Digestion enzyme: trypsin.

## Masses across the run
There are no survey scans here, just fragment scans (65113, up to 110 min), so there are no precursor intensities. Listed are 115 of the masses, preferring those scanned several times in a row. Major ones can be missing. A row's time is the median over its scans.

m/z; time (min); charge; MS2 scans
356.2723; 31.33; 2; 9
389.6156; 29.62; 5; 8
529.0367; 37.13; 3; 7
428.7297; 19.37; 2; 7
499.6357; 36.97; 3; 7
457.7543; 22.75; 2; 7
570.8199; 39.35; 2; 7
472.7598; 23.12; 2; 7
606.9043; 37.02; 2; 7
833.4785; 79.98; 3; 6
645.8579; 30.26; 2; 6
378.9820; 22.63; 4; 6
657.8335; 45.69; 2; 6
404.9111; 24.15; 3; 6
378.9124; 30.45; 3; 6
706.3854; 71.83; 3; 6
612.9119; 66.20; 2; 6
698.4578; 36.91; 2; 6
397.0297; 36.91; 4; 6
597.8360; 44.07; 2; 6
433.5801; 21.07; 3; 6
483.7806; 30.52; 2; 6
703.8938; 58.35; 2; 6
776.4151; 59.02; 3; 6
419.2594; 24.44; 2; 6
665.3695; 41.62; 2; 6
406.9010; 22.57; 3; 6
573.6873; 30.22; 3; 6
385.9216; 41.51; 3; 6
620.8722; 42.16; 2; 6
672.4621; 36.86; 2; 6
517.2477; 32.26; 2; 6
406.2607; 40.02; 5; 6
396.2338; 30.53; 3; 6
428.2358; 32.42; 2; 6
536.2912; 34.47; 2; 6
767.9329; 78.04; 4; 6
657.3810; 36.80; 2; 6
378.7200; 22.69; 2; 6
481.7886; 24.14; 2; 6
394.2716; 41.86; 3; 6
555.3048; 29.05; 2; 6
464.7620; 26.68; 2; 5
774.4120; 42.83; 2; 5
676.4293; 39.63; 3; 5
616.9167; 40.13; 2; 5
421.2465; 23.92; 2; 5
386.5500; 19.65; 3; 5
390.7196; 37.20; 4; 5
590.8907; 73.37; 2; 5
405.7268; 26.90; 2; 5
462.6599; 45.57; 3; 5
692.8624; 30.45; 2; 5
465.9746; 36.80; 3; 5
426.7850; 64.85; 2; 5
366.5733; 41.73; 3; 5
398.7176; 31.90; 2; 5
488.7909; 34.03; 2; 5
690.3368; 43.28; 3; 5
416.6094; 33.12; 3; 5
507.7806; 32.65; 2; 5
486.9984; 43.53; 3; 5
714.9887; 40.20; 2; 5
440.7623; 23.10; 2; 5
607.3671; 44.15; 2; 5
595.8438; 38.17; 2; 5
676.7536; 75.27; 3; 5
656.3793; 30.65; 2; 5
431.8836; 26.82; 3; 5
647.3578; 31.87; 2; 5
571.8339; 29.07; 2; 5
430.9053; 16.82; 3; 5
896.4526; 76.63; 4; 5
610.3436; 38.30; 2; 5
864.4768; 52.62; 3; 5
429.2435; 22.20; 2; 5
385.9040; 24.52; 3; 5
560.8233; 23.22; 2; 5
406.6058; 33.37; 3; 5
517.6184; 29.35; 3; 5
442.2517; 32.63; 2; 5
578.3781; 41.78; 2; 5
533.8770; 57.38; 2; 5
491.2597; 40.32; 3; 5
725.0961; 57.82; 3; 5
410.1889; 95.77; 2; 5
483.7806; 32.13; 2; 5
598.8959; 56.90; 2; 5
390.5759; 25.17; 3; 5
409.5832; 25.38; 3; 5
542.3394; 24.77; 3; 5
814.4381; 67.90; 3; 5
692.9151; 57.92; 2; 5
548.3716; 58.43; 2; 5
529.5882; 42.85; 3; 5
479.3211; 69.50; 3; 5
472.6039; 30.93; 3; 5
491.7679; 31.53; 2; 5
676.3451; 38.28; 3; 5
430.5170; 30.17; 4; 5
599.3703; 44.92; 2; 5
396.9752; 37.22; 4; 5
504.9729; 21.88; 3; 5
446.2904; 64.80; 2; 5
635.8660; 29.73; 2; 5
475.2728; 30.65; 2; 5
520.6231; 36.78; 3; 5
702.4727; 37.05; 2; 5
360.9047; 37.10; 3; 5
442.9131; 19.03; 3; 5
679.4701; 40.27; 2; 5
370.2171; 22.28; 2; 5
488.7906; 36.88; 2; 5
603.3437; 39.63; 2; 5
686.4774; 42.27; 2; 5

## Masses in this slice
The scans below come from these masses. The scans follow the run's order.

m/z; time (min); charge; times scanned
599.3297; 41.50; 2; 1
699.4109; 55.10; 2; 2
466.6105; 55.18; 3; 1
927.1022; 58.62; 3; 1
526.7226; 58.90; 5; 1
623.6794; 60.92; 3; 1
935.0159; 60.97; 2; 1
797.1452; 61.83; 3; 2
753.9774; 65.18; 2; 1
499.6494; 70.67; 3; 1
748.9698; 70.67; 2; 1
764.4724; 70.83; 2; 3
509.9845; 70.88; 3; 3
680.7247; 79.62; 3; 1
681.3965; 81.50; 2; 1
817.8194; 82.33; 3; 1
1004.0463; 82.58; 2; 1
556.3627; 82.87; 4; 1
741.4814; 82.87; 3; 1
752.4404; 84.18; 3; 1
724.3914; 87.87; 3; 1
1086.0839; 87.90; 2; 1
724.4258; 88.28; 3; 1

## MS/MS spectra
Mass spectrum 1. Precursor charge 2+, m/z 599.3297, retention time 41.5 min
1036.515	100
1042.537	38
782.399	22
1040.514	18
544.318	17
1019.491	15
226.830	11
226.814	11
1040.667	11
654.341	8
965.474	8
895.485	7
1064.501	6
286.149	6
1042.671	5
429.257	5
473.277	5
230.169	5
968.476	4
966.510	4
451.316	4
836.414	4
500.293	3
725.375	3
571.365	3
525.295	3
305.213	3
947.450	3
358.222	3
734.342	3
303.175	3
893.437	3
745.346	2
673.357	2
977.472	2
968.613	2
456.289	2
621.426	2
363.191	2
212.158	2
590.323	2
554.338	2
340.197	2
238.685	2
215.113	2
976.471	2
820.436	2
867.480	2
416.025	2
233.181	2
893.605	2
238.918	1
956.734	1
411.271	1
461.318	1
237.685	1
Plausible peptides: {"[TMTpro]-GYQ[Deamidated]AGIAGR": "confident, 99%"}
Fragment annotation: y3 = 303.175; y5 = 473.277; y6 = 544.318; y7 = 673.357; y8 = 836.414; b2 = 525.295; b3 = 654.341; b4 = 725.375; b5 = 782.399; b6 = 895.485; b7 = 966.510; y2-NH3 = 215.113; y3-NH3 = 286.149; a6 = 867.480; precursor-H2O++ = 590.323; whole tag = 305.213

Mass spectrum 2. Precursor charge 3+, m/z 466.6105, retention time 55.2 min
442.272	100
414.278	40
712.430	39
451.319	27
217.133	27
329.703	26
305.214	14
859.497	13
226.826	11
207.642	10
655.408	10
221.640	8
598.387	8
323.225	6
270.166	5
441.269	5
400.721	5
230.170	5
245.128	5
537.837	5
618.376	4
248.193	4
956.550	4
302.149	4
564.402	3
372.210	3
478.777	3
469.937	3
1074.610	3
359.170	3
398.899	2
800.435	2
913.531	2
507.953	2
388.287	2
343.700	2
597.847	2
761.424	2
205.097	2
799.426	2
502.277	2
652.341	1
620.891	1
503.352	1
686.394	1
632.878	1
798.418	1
Plausible peptides: {"[TMTpro]-HPFGGFK[TMTpro]": "confident, 99%"}
Fragment annotation: y1 = 451.319; y2 = 598.387; y3 = 655.408; y4 = 712.430; y5 = 859.497; y6 = 956.550; y6++ = 478.777; b1 = 442.272; b1++ = 221.640; b2++ = 270.166; b3 = 686.394; b3++ = 343.700; b4++ = 372.210; b5 = 800.435; b5++ = 400.721; a1 = 414.278; int. FG = 205.097; int. PF-CO = 217.133; int. PF = 245.128; int. PFG = 302.149; int. PFGG = 359.170; whole tag = 305.214

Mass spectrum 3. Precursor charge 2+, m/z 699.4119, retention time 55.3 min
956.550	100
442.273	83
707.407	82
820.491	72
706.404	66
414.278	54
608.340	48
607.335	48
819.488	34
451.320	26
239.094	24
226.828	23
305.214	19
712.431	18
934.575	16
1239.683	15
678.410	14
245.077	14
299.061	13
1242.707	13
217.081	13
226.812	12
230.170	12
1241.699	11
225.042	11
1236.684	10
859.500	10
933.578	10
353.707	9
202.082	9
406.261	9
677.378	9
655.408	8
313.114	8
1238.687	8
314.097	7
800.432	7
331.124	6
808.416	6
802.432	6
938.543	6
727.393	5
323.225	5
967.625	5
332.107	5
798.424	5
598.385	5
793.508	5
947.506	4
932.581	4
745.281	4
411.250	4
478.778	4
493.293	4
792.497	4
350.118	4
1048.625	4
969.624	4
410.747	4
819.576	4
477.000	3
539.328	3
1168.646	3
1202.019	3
The same neutral mass as scan 2, in a different charge state and at about the same time. The peaks in common include scan 2's b5, y1, y2, y3, y4, y5, y6 and y6++.
Plausible peptides: {"[TMTpro]-HPFGGFK[TMTpro]": "confident, 99%"}
Fragment annotation: y1 = 451.320; y2 = 598.385; y3 = 655.408; y4 = 712.431; y5 = 859.500; y6 = 956.550; y6++ = 478.778; b1 = 442.273; b2 = 539.328; b5 = 800.432; b6 = 947.506; a1 = 414.278; whole tag = 305.214
Probable co-eluting peptide: [TMTpro]-TSNVLINSED [z=2] - y3 = 350.118; b2 = 493.293; b3 = 607.335; b4 = 706.404; b5 = 819.488

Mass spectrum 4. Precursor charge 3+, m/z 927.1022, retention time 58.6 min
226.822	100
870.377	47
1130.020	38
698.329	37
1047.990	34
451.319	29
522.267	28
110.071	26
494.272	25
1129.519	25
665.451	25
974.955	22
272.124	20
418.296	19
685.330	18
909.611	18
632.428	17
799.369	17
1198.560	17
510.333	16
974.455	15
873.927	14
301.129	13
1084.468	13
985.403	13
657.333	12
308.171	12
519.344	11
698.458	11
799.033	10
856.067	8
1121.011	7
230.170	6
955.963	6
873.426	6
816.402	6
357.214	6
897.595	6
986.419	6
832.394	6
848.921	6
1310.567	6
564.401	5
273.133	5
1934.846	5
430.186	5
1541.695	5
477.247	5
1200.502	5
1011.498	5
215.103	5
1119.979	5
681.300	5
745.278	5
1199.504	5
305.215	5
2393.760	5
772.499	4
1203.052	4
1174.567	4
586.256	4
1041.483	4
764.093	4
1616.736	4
Plausible peptides: {"VDGLHYFSDNK[TMTpro]DVDGDQTYMR": "confident, 99%"}
Fragment annotation: y5 = 698.329; y7 = 870.377; y8 = 985.403; y9 = 1084.468; y10 = 1199.504; y11++ = 816.402; y12++ = 873.426; y14++ = 974.455; y15++ = 1047.990; y16++ = 1129.519; b2 = 215.103; b3 = 272.124; b5 = 522.267; b6 = 685.330; b7 = 832.394; b16++ = 1041.483; y5-NH3 = 681.300; y16-NH3++ = 1121.011; a5 = 494.272; a6 = 657.333; int. GLH = 308.171; imm H = 110.071; whole tag = 305.215; y14++ 13C = 974.955; y16++ 13C = 1130.020; y10 13C = 1200.502

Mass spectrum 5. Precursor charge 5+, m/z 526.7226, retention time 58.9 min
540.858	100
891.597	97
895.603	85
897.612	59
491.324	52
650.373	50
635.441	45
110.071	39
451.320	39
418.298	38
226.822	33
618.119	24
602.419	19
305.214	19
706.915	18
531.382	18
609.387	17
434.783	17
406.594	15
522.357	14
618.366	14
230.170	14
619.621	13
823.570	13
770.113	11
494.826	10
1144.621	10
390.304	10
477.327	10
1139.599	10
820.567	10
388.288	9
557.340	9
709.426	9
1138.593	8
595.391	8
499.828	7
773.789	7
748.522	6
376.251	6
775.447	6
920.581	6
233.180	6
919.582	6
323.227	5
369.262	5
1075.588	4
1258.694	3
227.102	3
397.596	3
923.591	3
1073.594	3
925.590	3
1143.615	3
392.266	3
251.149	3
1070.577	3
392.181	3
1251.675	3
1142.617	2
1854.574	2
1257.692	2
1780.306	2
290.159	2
Plausible peptides: {"[TMTpro]-K[TMTpro]MLVHLGEDDK[TMTpro]K[TMTpro]": "confident, 99%"}
Fragment annotation: y1 = 451.320; y3++ = 499.828; y4++ = 557.340; y6++ = 650.373; y7++ = 706.915; y8++ = 775.447; b1++ = 369.262; b2++ = 434.783; b3++ = 491.324; b4++ = 540.858; b5++ = 609.387; b5+++ = 406.594; imm H = 110.071; whole tag = 305.214

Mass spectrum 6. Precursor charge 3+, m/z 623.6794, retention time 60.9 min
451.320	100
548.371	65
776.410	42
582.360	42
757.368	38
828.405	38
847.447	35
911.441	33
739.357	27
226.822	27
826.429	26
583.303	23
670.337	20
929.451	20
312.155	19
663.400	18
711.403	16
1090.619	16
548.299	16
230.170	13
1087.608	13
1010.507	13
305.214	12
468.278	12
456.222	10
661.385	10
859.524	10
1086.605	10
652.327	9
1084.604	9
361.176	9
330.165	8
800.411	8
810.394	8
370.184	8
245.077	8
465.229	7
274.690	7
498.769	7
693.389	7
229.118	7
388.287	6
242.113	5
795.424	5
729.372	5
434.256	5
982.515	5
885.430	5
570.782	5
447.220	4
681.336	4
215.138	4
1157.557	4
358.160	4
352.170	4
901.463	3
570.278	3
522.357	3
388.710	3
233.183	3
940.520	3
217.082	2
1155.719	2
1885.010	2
Plausible peptides: {"[TMTpro]-EGGIDAYPVDPK[TMTpro]": "confident, 99%"}
Fragment annotation: y1 = 451.320; y2 = 548.371; y2++ = 274.690; y3 = 663.400; y5 = 859.524; b1 = 434.256; b3 = 548.299; b4 = 661.385; b5 = 776.410; b6 = 847.447; b7 = 1010.507; a7 = 982.515; int. PVD = 312.155; whole tag = 305.214
Probable co-eluting peptide: [TMTpro]-YDSSATLDEMK[TMTpro] [z=3] - y2 = 582.360; b2 = 583.303; b3 = 670.337; y3 = 711.403; b4 = 757.368; y4 = 826.429; b5 = 828.405; b6 = 929.451; b8 = 1157.557

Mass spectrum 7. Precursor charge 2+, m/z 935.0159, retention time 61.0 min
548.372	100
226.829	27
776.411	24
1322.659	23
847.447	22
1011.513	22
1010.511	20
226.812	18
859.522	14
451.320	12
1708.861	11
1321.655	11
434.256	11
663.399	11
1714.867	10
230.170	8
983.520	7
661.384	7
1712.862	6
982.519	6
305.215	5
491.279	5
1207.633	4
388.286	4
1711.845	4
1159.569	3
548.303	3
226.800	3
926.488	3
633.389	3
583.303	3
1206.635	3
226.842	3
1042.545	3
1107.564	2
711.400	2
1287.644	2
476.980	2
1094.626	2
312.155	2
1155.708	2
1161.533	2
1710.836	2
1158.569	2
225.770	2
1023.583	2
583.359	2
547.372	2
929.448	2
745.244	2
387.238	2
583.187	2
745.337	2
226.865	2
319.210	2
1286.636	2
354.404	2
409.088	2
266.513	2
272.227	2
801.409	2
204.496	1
Same neutral mass as scan 6, at another charge and at about the same time. Recurring here: that scan's b4, b5, b6, b7, y1, y2, y3 and y5.
Plausible peptides: {"[TMTpro]-EGGIDAYPVDPK[TMTpro]": "confident, 99%"}
Fragment annotation: y1 = 451.320; y2 = 548.372; y3 = 663.399; y5 = 859.522; b1 = 434.256; b2 = 491.279; b3 = 548.303; b4 = 661.384; b5 = 776.411; b6 = 847.447; b7 = 1010.511; b8 = 1107.564; b9 = 1206.635; b10 = 1321.655; a4 = 633.389; a7 = 982.519; int. PVD = 312.155; whole tag = 305.215; b7 13C = 1011.513; b9 13C = 1207.633

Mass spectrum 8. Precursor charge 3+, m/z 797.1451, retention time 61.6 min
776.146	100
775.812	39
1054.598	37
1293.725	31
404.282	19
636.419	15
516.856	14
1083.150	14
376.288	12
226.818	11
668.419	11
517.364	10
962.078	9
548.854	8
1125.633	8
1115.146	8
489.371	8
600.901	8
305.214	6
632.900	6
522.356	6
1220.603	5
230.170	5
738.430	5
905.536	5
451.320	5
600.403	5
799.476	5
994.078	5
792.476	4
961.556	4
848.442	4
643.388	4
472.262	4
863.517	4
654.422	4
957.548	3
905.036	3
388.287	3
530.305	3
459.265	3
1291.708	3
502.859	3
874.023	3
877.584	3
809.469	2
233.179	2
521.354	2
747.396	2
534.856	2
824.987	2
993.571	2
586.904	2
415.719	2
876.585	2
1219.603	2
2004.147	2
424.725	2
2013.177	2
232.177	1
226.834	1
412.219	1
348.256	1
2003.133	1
Plausible peptides: {"[TMTpro]-VIM[Oxidation]K[TMTpro]PAAPGTGVIAGGAVR": "confident, 99%"}
Fragment annotation: y5 = 459.265; y6 = 530.305; y7 = 643.388; y9 = 799.476; y11 = 957.548; y12 = 1054.598; y13 = 1125.633; y15 = 1293.725; y16++ = 863.517; y18++ = 993.571; b1 = 404.282; b2 = 517.364; b4++ = 548.854; b6++ = 632.900; b7++ = 668.419; b12++ = 874.023; b3-CH4SO = 600.403; a1 = 376.288; a2 = 489.371; precursor-CH4SO+++ = 775.812; int. PGTGV = 412.219; whole tag = 305.214; precursor-CH4SO+++ 13C = 776.146; y18++ 13C = 994.078

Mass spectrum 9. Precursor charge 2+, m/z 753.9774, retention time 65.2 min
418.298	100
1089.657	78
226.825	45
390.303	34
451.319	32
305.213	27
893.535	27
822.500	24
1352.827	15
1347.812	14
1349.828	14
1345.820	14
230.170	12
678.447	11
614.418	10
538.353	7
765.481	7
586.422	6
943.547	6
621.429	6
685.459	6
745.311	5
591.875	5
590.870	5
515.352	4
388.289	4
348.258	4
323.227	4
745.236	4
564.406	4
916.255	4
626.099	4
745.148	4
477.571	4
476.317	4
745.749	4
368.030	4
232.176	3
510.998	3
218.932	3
Plausible peptides: {"[TMTpro]-LPVAGSGGLK[TMTpro]": "confident, 99%"}
Fragment annotation: y1 = 451.319; y2 = 564.406; y3 = 621.429; y4 = 678.447; y5 = 765.481; y6 = 822.500; y7 = 893.535; y9 = 1089.657; b1 = 418.298; b2 = 515.352; b3 = 614.418; b4 = 685.459; b8 = 943.547; a1 = 390.303; a3 = 586.422; whole tag = 305.213

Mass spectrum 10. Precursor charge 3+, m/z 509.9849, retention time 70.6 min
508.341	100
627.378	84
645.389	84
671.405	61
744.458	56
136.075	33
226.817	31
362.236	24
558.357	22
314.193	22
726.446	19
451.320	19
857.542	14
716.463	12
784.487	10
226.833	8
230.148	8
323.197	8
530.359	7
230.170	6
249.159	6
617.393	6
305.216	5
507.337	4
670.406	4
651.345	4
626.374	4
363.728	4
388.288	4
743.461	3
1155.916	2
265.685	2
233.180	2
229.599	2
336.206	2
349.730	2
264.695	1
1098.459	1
Plausible peptides: {"[TMTpro]-GPVSVLYGK[TMTpro]": "confident, 99%"}
Fragment annotation: y1 = 451.320; y2 = 508.341; y3 = 671.405; y3++ = 336.206; y4 = 784.487; b1 = 362.236; b3 = 558.357; b4 = 645.389; b5 = 744.458; b6 = 857.542; b4-H2O = 627.378; b5-H2O = 726.446; a3 = 530.359; a4 = 617.393; a5 = 716.463; imm Y = 136.075; whole tag = 305.216

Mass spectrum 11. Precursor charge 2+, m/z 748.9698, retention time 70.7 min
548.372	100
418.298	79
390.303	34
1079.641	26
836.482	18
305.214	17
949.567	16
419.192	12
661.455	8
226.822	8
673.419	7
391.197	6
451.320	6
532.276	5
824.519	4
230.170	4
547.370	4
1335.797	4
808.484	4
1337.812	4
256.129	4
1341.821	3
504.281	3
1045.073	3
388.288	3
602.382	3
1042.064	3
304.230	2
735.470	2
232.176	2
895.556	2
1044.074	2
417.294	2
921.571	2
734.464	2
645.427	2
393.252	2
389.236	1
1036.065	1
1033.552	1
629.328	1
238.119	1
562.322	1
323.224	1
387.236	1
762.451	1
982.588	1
Plausible peptides: {"[TMTpro]-IPSAYIPK[TMTpro]": "confident, 99%"}
Fragment annotation: y1 = 451.320; y2 = 548.372; y3 = 661.455; y4 = 824.519; y5 = 895.556; y6 = 982.588; y7 = 1079.641; b1 = 418.298; b3 = 602.382; b4 = 673.419; b5 = 836.482; b6 = 949.567; a1 = 390.303; a4 = 645.427; a5 = 808.484; a6 = 921.571; int. PSA-H2O = 238.119; int. PSA = 256.129; int. PSAY = 419.192; int. PSAYI = 532.276; int. PSAYIP = 629.328; whole tag = 305.214

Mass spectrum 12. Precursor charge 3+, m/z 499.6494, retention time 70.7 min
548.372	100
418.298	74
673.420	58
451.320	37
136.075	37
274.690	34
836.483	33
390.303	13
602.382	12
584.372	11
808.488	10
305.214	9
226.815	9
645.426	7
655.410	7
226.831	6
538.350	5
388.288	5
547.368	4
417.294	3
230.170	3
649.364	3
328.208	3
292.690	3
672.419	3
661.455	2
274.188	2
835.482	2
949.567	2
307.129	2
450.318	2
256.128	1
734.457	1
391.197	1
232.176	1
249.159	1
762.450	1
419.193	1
The same neutral mass as scan 11, in a different charge state and at about the same time. Shared peaks include scan 11's b1, b3, b4, b5, b6, y1, y2 and y3.
Plausible peptides: {"[TMTpro]-IPSAYIPK[TMTpro]": "confident, 99%"}
Fragment annotation: y1 = 451.320; y2 = 548.372; y2++ = 274.690; y3 = 661.455; b1 = 418.298; b3 = 602.382; b4 = 673.420; b5 = 836.483; b6 = 949.567; b3-H2O = 584.372; b4-H2O = 655.410; a1 = 390.303; a4 = 645.426; a5 = 808.488; int. PSA = 256.128; int. PSAY = 419.193; imm Y = 136.075; whole tag = 305.214

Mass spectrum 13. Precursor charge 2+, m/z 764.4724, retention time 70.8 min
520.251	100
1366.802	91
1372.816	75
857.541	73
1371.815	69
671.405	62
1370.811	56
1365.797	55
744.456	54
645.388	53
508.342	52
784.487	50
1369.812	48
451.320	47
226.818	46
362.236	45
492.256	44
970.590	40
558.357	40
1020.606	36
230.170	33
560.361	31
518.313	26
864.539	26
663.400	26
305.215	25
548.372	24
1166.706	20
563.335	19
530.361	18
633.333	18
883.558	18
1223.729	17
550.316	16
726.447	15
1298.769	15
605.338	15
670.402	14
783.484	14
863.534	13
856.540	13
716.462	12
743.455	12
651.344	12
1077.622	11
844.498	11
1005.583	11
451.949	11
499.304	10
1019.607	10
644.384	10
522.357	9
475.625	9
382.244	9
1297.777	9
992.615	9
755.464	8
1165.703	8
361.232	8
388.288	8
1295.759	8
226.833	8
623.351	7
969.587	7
Same neutral mass as scan 10, at another charge and at about the same time. The peaks in common include scan 10's b3, b4, b5, b6, y1, y2, y3 and y4.
Plausible peptides: {"[TMTpro]-GPVSVLYGK[TMTpro]": "confident, 99%"}
Fragment annotation: y1 = 451.320; y2 = 508.342; y3 = 671.405; y4 = 784.487; y5 = 883.558; y6 = 970.590; y8 = 1166.706; b1 = 362.236; b3 = 558.357; b4 = 645.388; b5 = 744.456; b6 = 857.541; b7 = 1020.606; b8 = 1077.622; b5-H2O = 726.447; a3 = 530.361; a5 = 716.462; a7 = 992.615; precursor-H2O++ = 755.464; whole tag = 305.215

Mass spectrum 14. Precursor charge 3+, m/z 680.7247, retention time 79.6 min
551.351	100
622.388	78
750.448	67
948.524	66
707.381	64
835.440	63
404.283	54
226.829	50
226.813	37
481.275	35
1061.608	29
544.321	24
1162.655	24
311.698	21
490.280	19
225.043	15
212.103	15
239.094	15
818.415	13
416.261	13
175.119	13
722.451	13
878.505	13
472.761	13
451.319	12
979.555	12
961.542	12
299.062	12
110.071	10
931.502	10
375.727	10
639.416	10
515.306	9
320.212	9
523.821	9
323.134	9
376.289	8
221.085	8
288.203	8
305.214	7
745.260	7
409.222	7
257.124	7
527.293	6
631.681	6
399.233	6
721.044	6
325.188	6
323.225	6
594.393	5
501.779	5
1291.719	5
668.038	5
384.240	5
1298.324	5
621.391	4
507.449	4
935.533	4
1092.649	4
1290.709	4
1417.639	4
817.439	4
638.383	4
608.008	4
Plausible peptides: {"[TMTpro]-VFAQQTLLQYQQLR": "confident, 99%"}
Fragment annotation: y1 = 175.119; y2 = 288.203; y3 = 416.261; y4 = 544.321; y5 = 707.381; y6 = 835.440; y7 = 948.524; y8 = 1061.608; y9 = 1162.655; y10 = 1290.709; b1 = 404.283; b2 = 551.351; b3 = 622.388; b4 = 750.448; b5 = 878.505; b6 = 979.555; y3-NH3 = 399.233; y4-NH3 = 527.293; y6-NH3 = 818.415; y7-NH3 = 931.502; b6-H2O = 961.542; a1 = 376.289; a3 = 594.393; a4 = 722.451; int. QQ = 257.124; whole tag = 305.214; y10 13C = 1291.719

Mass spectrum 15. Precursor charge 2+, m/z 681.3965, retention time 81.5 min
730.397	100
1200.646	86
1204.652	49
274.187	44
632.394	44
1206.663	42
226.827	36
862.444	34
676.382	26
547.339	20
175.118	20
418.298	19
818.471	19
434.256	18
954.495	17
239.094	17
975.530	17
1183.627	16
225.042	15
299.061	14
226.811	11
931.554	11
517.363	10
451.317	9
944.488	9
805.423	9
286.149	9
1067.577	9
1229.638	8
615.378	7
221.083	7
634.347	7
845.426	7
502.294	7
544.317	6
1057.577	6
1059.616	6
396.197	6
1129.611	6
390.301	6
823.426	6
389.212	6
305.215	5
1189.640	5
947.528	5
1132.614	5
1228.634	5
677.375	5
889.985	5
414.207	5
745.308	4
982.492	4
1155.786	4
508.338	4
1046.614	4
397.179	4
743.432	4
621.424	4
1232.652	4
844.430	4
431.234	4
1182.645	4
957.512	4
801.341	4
Plausible peptides: {"[TMTpro]-LVDWLQQR": "confident, 99%"}
Fragment annotation: y1 = 175.118; y3 = 431.234; y4 = 544.317; y5 = 730.397; y6 = 845.426; y7 = 944.488; b1 = 418.298; b2 = 517.363; b3 = 632.394; b4 = 818.471; b5 = 931.554; b6 = 1059.616; y2-NH3 = 286.149; y3-NH3 = 414.207; a1 = 390.301; whole tag = 305.215

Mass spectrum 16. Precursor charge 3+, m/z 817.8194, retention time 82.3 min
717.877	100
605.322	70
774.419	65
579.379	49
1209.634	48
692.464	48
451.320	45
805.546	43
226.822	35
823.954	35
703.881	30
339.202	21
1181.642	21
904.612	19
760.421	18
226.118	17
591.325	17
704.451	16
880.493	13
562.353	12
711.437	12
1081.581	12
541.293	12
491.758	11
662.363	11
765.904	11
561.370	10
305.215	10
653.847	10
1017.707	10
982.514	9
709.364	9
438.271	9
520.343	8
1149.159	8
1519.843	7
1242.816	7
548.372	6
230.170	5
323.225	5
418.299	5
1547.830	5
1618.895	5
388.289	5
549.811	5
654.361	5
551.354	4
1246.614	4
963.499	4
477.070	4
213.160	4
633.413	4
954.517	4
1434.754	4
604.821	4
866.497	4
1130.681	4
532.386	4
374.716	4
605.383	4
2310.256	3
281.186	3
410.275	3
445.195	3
Plausible peptides: {"[TMTpro]-RFNMEVQPQLVLLQK[TMTpro]": "confident, 99%"}
Fragment annotation: y1 = 451.320; y2 = 579.379; y3 = 692.464; y4 = 805.546; y5 = 904.612; y6 = 1017.707; y8 = 1242.816; b5 = 982.514; b5++ = 491.758; b6 = 1081.581; b6++ = 541.293; b7 = 1209.634; b7++ = 605.322; b8++ = 653.847; b9 = 1434.754; b9++ = 717.877; b10 = 1547.830; b10++ = 774.419; b11++ = 823.954; b12++ = 880.493; y2-H2O = 561.370; y2-NH3 = 562.353; b9-NH3++ = 709.364; b10-NH3++ = 765.904; a5 = 954.517; a7 = 1181.642; a10 = 1519.843; int. LV = 213.160; int. QP = 226.118; int. PQL = 339.202; int. PQLV = 438.271; int. PQLVL = 551.354; whole tag = 305.215

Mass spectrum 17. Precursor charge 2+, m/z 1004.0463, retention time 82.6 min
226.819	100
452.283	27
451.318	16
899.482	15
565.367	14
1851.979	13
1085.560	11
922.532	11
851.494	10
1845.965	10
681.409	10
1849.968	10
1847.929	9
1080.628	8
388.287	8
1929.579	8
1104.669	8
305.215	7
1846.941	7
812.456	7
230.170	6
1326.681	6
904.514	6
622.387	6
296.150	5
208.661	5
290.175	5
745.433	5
Plausible peptides: {"[TMTpro]-FLGQTAWSMTEK[TMTpro]": "confident, 99%"}
Fragment annotation: y1 = 451.318; y3 = 681.409; y4 = 812.456; y5 = 899.482; y6 = 1085.560; b1 = 452.283; b2 = 565.367; b3 = 622.387; b5 = 851.494; b6 = 922.532; b9 = 1326.681; b6-H2O = 904.514; whole tag = 305.215

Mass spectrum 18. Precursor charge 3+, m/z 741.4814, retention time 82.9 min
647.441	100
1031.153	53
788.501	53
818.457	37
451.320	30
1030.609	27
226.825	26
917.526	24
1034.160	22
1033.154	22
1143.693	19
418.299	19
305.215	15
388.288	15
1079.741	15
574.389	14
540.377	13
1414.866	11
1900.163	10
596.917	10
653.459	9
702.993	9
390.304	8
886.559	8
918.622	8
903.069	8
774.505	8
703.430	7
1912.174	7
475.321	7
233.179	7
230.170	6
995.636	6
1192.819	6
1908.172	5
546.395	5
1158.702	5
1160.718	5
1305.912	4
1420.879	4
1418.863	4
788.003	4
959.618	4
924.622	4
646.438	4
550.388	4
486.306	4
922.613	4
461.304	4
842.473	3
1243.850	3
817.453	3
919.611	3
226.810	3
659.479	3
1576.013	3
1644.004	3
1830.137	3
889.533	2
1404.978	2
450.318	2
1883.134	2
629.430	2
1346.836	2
Plausible peptides: {"[TMTpro]-LGVEDVLLK[TMTpro]PVK[TMTpro]": "confident, 99%"}
Fragment annotation: y1 = 451.320; y2 = 550.388; y3 = 647.441; y4 = 1079.741; y4++ = 540.377; y5 = 1192.819; y5++ = 596.917; y6 = 1305.912; y6++ = 653.459; y7 = 1404.978; y7++ = 702.993; y11++ = 903.069; b1 = 418.299; b2 = 475.321; b3 = 574.389; b4 = 703.430; b5 = 818.457; b6 = 917.526; b7 = 1030.609; b8 = 1143.693; b9++ = 788.501; b11++ = 886.559; y3-H2O = 629.430; a1 = 390.304; a3 = 546.395; a6 = 889.533; int. LLK[TMTpro] = 659.479; whole tag = 305.215

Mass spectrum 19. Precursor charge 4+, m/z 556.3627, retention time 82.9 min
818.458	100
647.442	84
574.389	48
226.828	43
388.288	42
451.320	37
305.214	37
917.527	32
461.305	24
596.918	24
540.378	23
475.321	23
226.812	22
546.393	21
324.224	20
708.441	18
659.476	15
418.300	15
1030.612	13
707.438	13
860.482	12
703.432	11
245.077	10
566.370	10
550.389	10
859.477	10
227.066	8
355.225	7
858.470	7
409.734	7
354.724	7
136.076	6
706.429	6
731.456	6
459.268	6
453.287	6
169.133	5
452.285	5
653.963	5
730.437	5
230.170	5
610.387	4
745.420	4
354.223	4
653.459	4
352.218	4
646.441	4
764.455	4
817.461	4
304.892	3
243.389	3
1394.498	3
The same neutral mass as scan 18, in a different charge state and at about the same time. The peaks in common include scan 18's b6, b7, y1, y2, y3, y4++, y5++ and y6++.
Plausible peptides: {"[TMTpro]-LGVEDVLLK[TMTpro]PVK[TMTpro]": "confident, 99%"}
Fragment annotation: y1 = 451.320; y2 = 550.389; y3 = 647.442; y3++ = 324.224; y4++ = 540.378; y5++ = 596.918; y6++ = 653.459; b1 = 418.300; b2 = 475.321; b3 = 574.389; b4 = 703.432; b5 = 818.458; b6 = 917.527; b7 = 1030.612; a3 = 546.393; int. ED-H2O = 227.066; int. ED = 245.077; int. LLK[TMTpro] = 659.476; whole tag = 305.214; y6++ 13C = 653.963

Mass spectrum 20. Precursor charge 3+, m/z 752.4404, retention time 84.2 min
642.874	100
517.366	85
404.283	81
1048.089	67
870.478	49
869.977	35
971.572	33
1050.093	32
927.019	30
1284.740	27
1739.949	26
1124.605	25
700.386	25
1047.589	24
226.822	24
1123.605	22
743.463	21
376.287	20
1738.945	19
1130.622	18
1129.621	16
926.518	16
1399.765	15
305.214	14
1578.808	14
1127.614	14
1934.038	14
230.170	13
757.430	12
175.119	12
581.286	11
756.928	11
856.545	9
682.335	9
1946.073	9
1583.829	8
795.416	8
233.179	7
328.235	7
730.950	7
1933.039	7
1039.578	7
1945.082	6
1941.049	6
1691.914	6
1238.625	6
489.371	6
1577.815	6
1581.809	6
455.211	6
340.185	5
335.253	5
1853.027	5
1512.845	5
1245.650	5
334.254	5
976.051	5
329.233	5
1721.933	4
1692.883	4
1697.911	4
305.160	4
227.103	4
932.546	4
Plausible peptides: {"[TMTpro]-VLPELN[Deamidated]GK[TMTpro]LTGMAFR": "confident, 99%"}
Fragment annotation: y1 = 175.119; y5 = 581.286; y6 = 682.335; y7 = 795.416; y9 = 1284.740; y9++ = 642.874; y10 = 1399.765; y10++ = 700.386; y11 = 1512.845; y11++ = 756.928; y13 = 1738.945; y13++ = 869.977; y14++ = 926.518; b1 = 404.283; b2 = 517.366; b4 = 743.463; b5 = 856.545; b6 = 971.572; b8++ = 730.950; y2-NH3 = 305.160; y13-NH3 = 1721.933; a1 = 376.287; a2 = 489.371; int. PE = 227.103; int. LPE = 340.185; int. PELN[Deamidated] = 455.211; whole tag = 305.214; y11++ 13C = 757.430; y13++ 13C = 870.478; y14++ 13C = 927.019; y13 13C = 1739.949

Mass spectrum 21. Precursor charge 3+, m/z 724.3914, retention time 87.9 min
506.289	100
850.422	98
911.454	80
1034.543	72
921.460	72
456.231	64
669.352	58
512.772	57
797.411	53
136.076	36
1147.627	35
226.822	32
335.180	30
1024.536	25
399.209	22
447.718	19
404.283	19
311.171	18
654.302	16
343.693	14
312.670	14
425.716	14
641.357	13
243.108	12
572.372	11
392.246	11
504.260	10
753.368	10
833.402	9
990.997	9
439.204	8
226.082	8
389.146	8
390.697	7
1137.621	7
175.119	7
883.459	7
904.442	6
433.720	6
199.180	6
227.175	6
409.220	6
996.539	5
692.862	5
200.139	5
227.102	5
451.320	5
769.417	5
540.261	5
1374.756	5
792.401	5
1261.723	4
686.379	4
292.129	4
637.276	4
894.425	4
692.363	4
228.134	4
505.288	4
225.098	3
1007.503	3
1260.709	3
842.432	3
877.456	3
Plausible peptides: {"[TMTpro]-SNYQNLLIAPVNMFSR": "confident, 99%"}
Fragment annotation: y1 = 175.119; y3 = 409.220; y4 = 540.261; y5 = 654.302; y6 = 753.368; y7 = 850.422; y7++ = 425.716; y8 = 921.460; y9 = 1034.543; y10 = 1147.627; y11 = 1260.709; y12 = 1374.756; b1 = 392.246; b2 = 506.289; b3 = 669.352; b4 = 797.411; b5 = 911.454; b6 = 1024.536; b7 = 1137.621; y5-NH3 = 637.276; y7-NH3 = 833.402; y8-NH3 = 904.442; b5-NH3 = 894.425; b6-NH3 = 1007.503; a3 = 641.357; a4 = 769.417; a5 = 883.459; a6 = 996.539; int. LL-CO = 199.180; int. NL-CO = 200.139; int. LL = 227.175; int. NL = 228.134; int. QN = 243.108; int. YQ = 292.129; int. PVN = 311.171; imm Y = 136.076; y11 13C = 1261.723

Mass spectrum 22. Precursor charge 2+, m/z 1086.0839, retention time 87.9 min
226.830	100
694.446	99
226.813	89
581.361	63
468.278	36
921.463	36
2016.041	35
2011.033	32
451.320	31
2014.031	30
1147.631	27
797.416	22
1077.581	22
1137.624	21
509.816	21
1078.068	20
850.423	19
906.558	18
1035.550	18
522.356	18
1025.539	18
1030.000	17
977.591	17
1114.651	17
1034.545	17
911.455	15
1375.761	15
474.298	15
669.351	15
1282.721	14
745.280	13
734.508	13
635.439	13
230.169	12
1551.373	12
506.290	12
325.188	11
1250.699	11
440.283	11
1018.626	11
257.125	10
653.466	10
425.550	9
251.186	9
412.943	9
The same neutral mass as scan 21, in a different charge state and at about the same time. The peaks in common include scan 21's b3, b4, b5, b7, y7, y8, y9 and y10.
Plausible peptides: {"[TMTpro]-SNYQNLLIAPVNMFSR": "confident, 99%"}
Fragment annotation: y7 = 850.423; y8 = 921.463; y9 = 1034.545; y10 = 1147.631; b2 = 506.290; b3 = 669.351; b4 = 797.416; b5 = 911.455; b7 = 1137.624; b8 = 1250.699; precursor-NH3++ = 1077.581; y9 13C = 1035.550
Probable co-eluting peptide: [TMTpro]-YLIPVGAQLLVADQQEVHAGDVIAK[TMTpro] [z=3] - y1 = 451.320; y2 = 522.356; b2 = 581.361; y3 = 635.439; b3 = 694.446; y4 = 734.508; y6 = 906.558; y7 = 977.591; b7 = 1018.626; y8 = 1114.651

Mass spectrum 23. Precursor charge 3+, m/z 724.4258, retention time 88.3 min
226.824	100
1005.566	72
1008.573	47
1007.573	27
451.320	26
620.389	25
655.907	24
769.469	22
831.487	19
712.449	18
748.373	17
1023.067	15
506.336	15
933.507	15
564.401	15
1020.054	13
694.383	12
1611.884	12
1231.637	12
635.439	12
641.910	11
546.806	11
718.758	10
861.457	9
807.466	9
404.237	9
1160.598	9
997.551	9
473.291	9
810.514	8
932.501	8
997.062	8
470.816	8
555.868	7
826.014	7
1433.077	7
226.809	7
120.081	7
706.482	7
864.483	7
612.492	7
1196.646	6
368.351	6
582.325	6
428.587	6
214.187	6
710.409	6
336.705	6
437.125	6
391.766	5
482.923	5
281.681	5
Plausible peptides: {"[TMTpro]-VRPGILAVEALNLMQSR": "confident, 99%"}
Fragment annotation: y6 = 748.373; y7 = 861.457; y8 = 932.501; y10 = 1160.598; y11 = 1231.637; y15 = 1611.884; b6++ = 470.816; b7++ = 506.336; b8++ = 555.868; b9++ = 620.389; b10++ = 655.907; b11++ = 712.449; b12++ = 769.469; b13++ = 826.014; b5-NH3 = 810.514; precursor-NH3+++ = 718.758

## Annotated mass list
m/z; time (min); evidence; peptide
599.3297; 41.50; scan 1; [TMTpro]-GYQ[Deamidated]AGIAGR
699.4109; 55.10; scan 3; [TMTpro]-HPFGGFK[TMTpro]
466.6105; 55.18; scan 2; [TMTpro]-HPFGGFK[TMTpro]
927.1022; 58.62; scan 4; VDGLHYFSDNK[TMTpro]DVDGDQTYMR
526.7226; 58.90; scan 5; [TMTpro]-K[TMTpro]MLVHLGEDDK[TMTpro]K[TMTpro]
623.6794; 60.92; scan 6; [TMTpro]-EGGIDAYPVDPK[TMTpro]
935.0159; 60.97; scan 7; [TMTpro]-EGGIDAYPVDPK[TMTpro]
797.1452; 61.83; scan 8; [TMTpro]-VIM[Oxidation]K[TMTpro]PAAPGTGVIAGGAVR
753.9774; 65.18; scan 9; [TMTpro]-LPVAGSGGLK[TMTpro]
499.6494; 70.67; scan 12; [TMTpro]-IPSAYIPK[TMTpro]
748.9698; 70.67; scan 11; [TMTpro]-IPSAYIPK[TMTpro]
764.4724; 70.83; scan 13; [TMTpro]-GPVSVLYGK[TMTpro]
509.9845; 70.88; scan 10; [TMTpro]-GPVSVLYGK[TMTpro]
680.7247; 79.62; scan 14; [TMTpro]-VFAQQTLLQYQQLR
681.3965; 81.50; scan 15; [TMTpro]-LVDWLQQR
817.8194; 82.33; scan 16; [TMTpro]-RFNMEVQPQLVLLQK[TMTpro]
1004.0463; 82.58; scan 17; [TMTpro]-FLGQTAWSMTEK[TMTpro]
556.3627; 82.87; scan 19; [TMTpro]-LGVEDVLLK[TMTpro]PVK[TMTpro]
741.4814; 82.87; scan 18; [TMTpro]-LGVEDVLLK[TMTpro]PVK[TMTpro]
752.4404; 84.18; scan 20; [TMTpro]-VLPELN[Deamidated]GK[TMTpro]LTGMAFR
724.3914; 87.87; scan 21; [TMTpro]-SNYQNLLIAPVNMFSR
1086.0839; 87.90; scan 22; [TMTpro]-SNYQNLLIAPVNMFSR
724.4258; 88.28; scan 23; [TMTpro]-VRPGILAVEALNLMQSR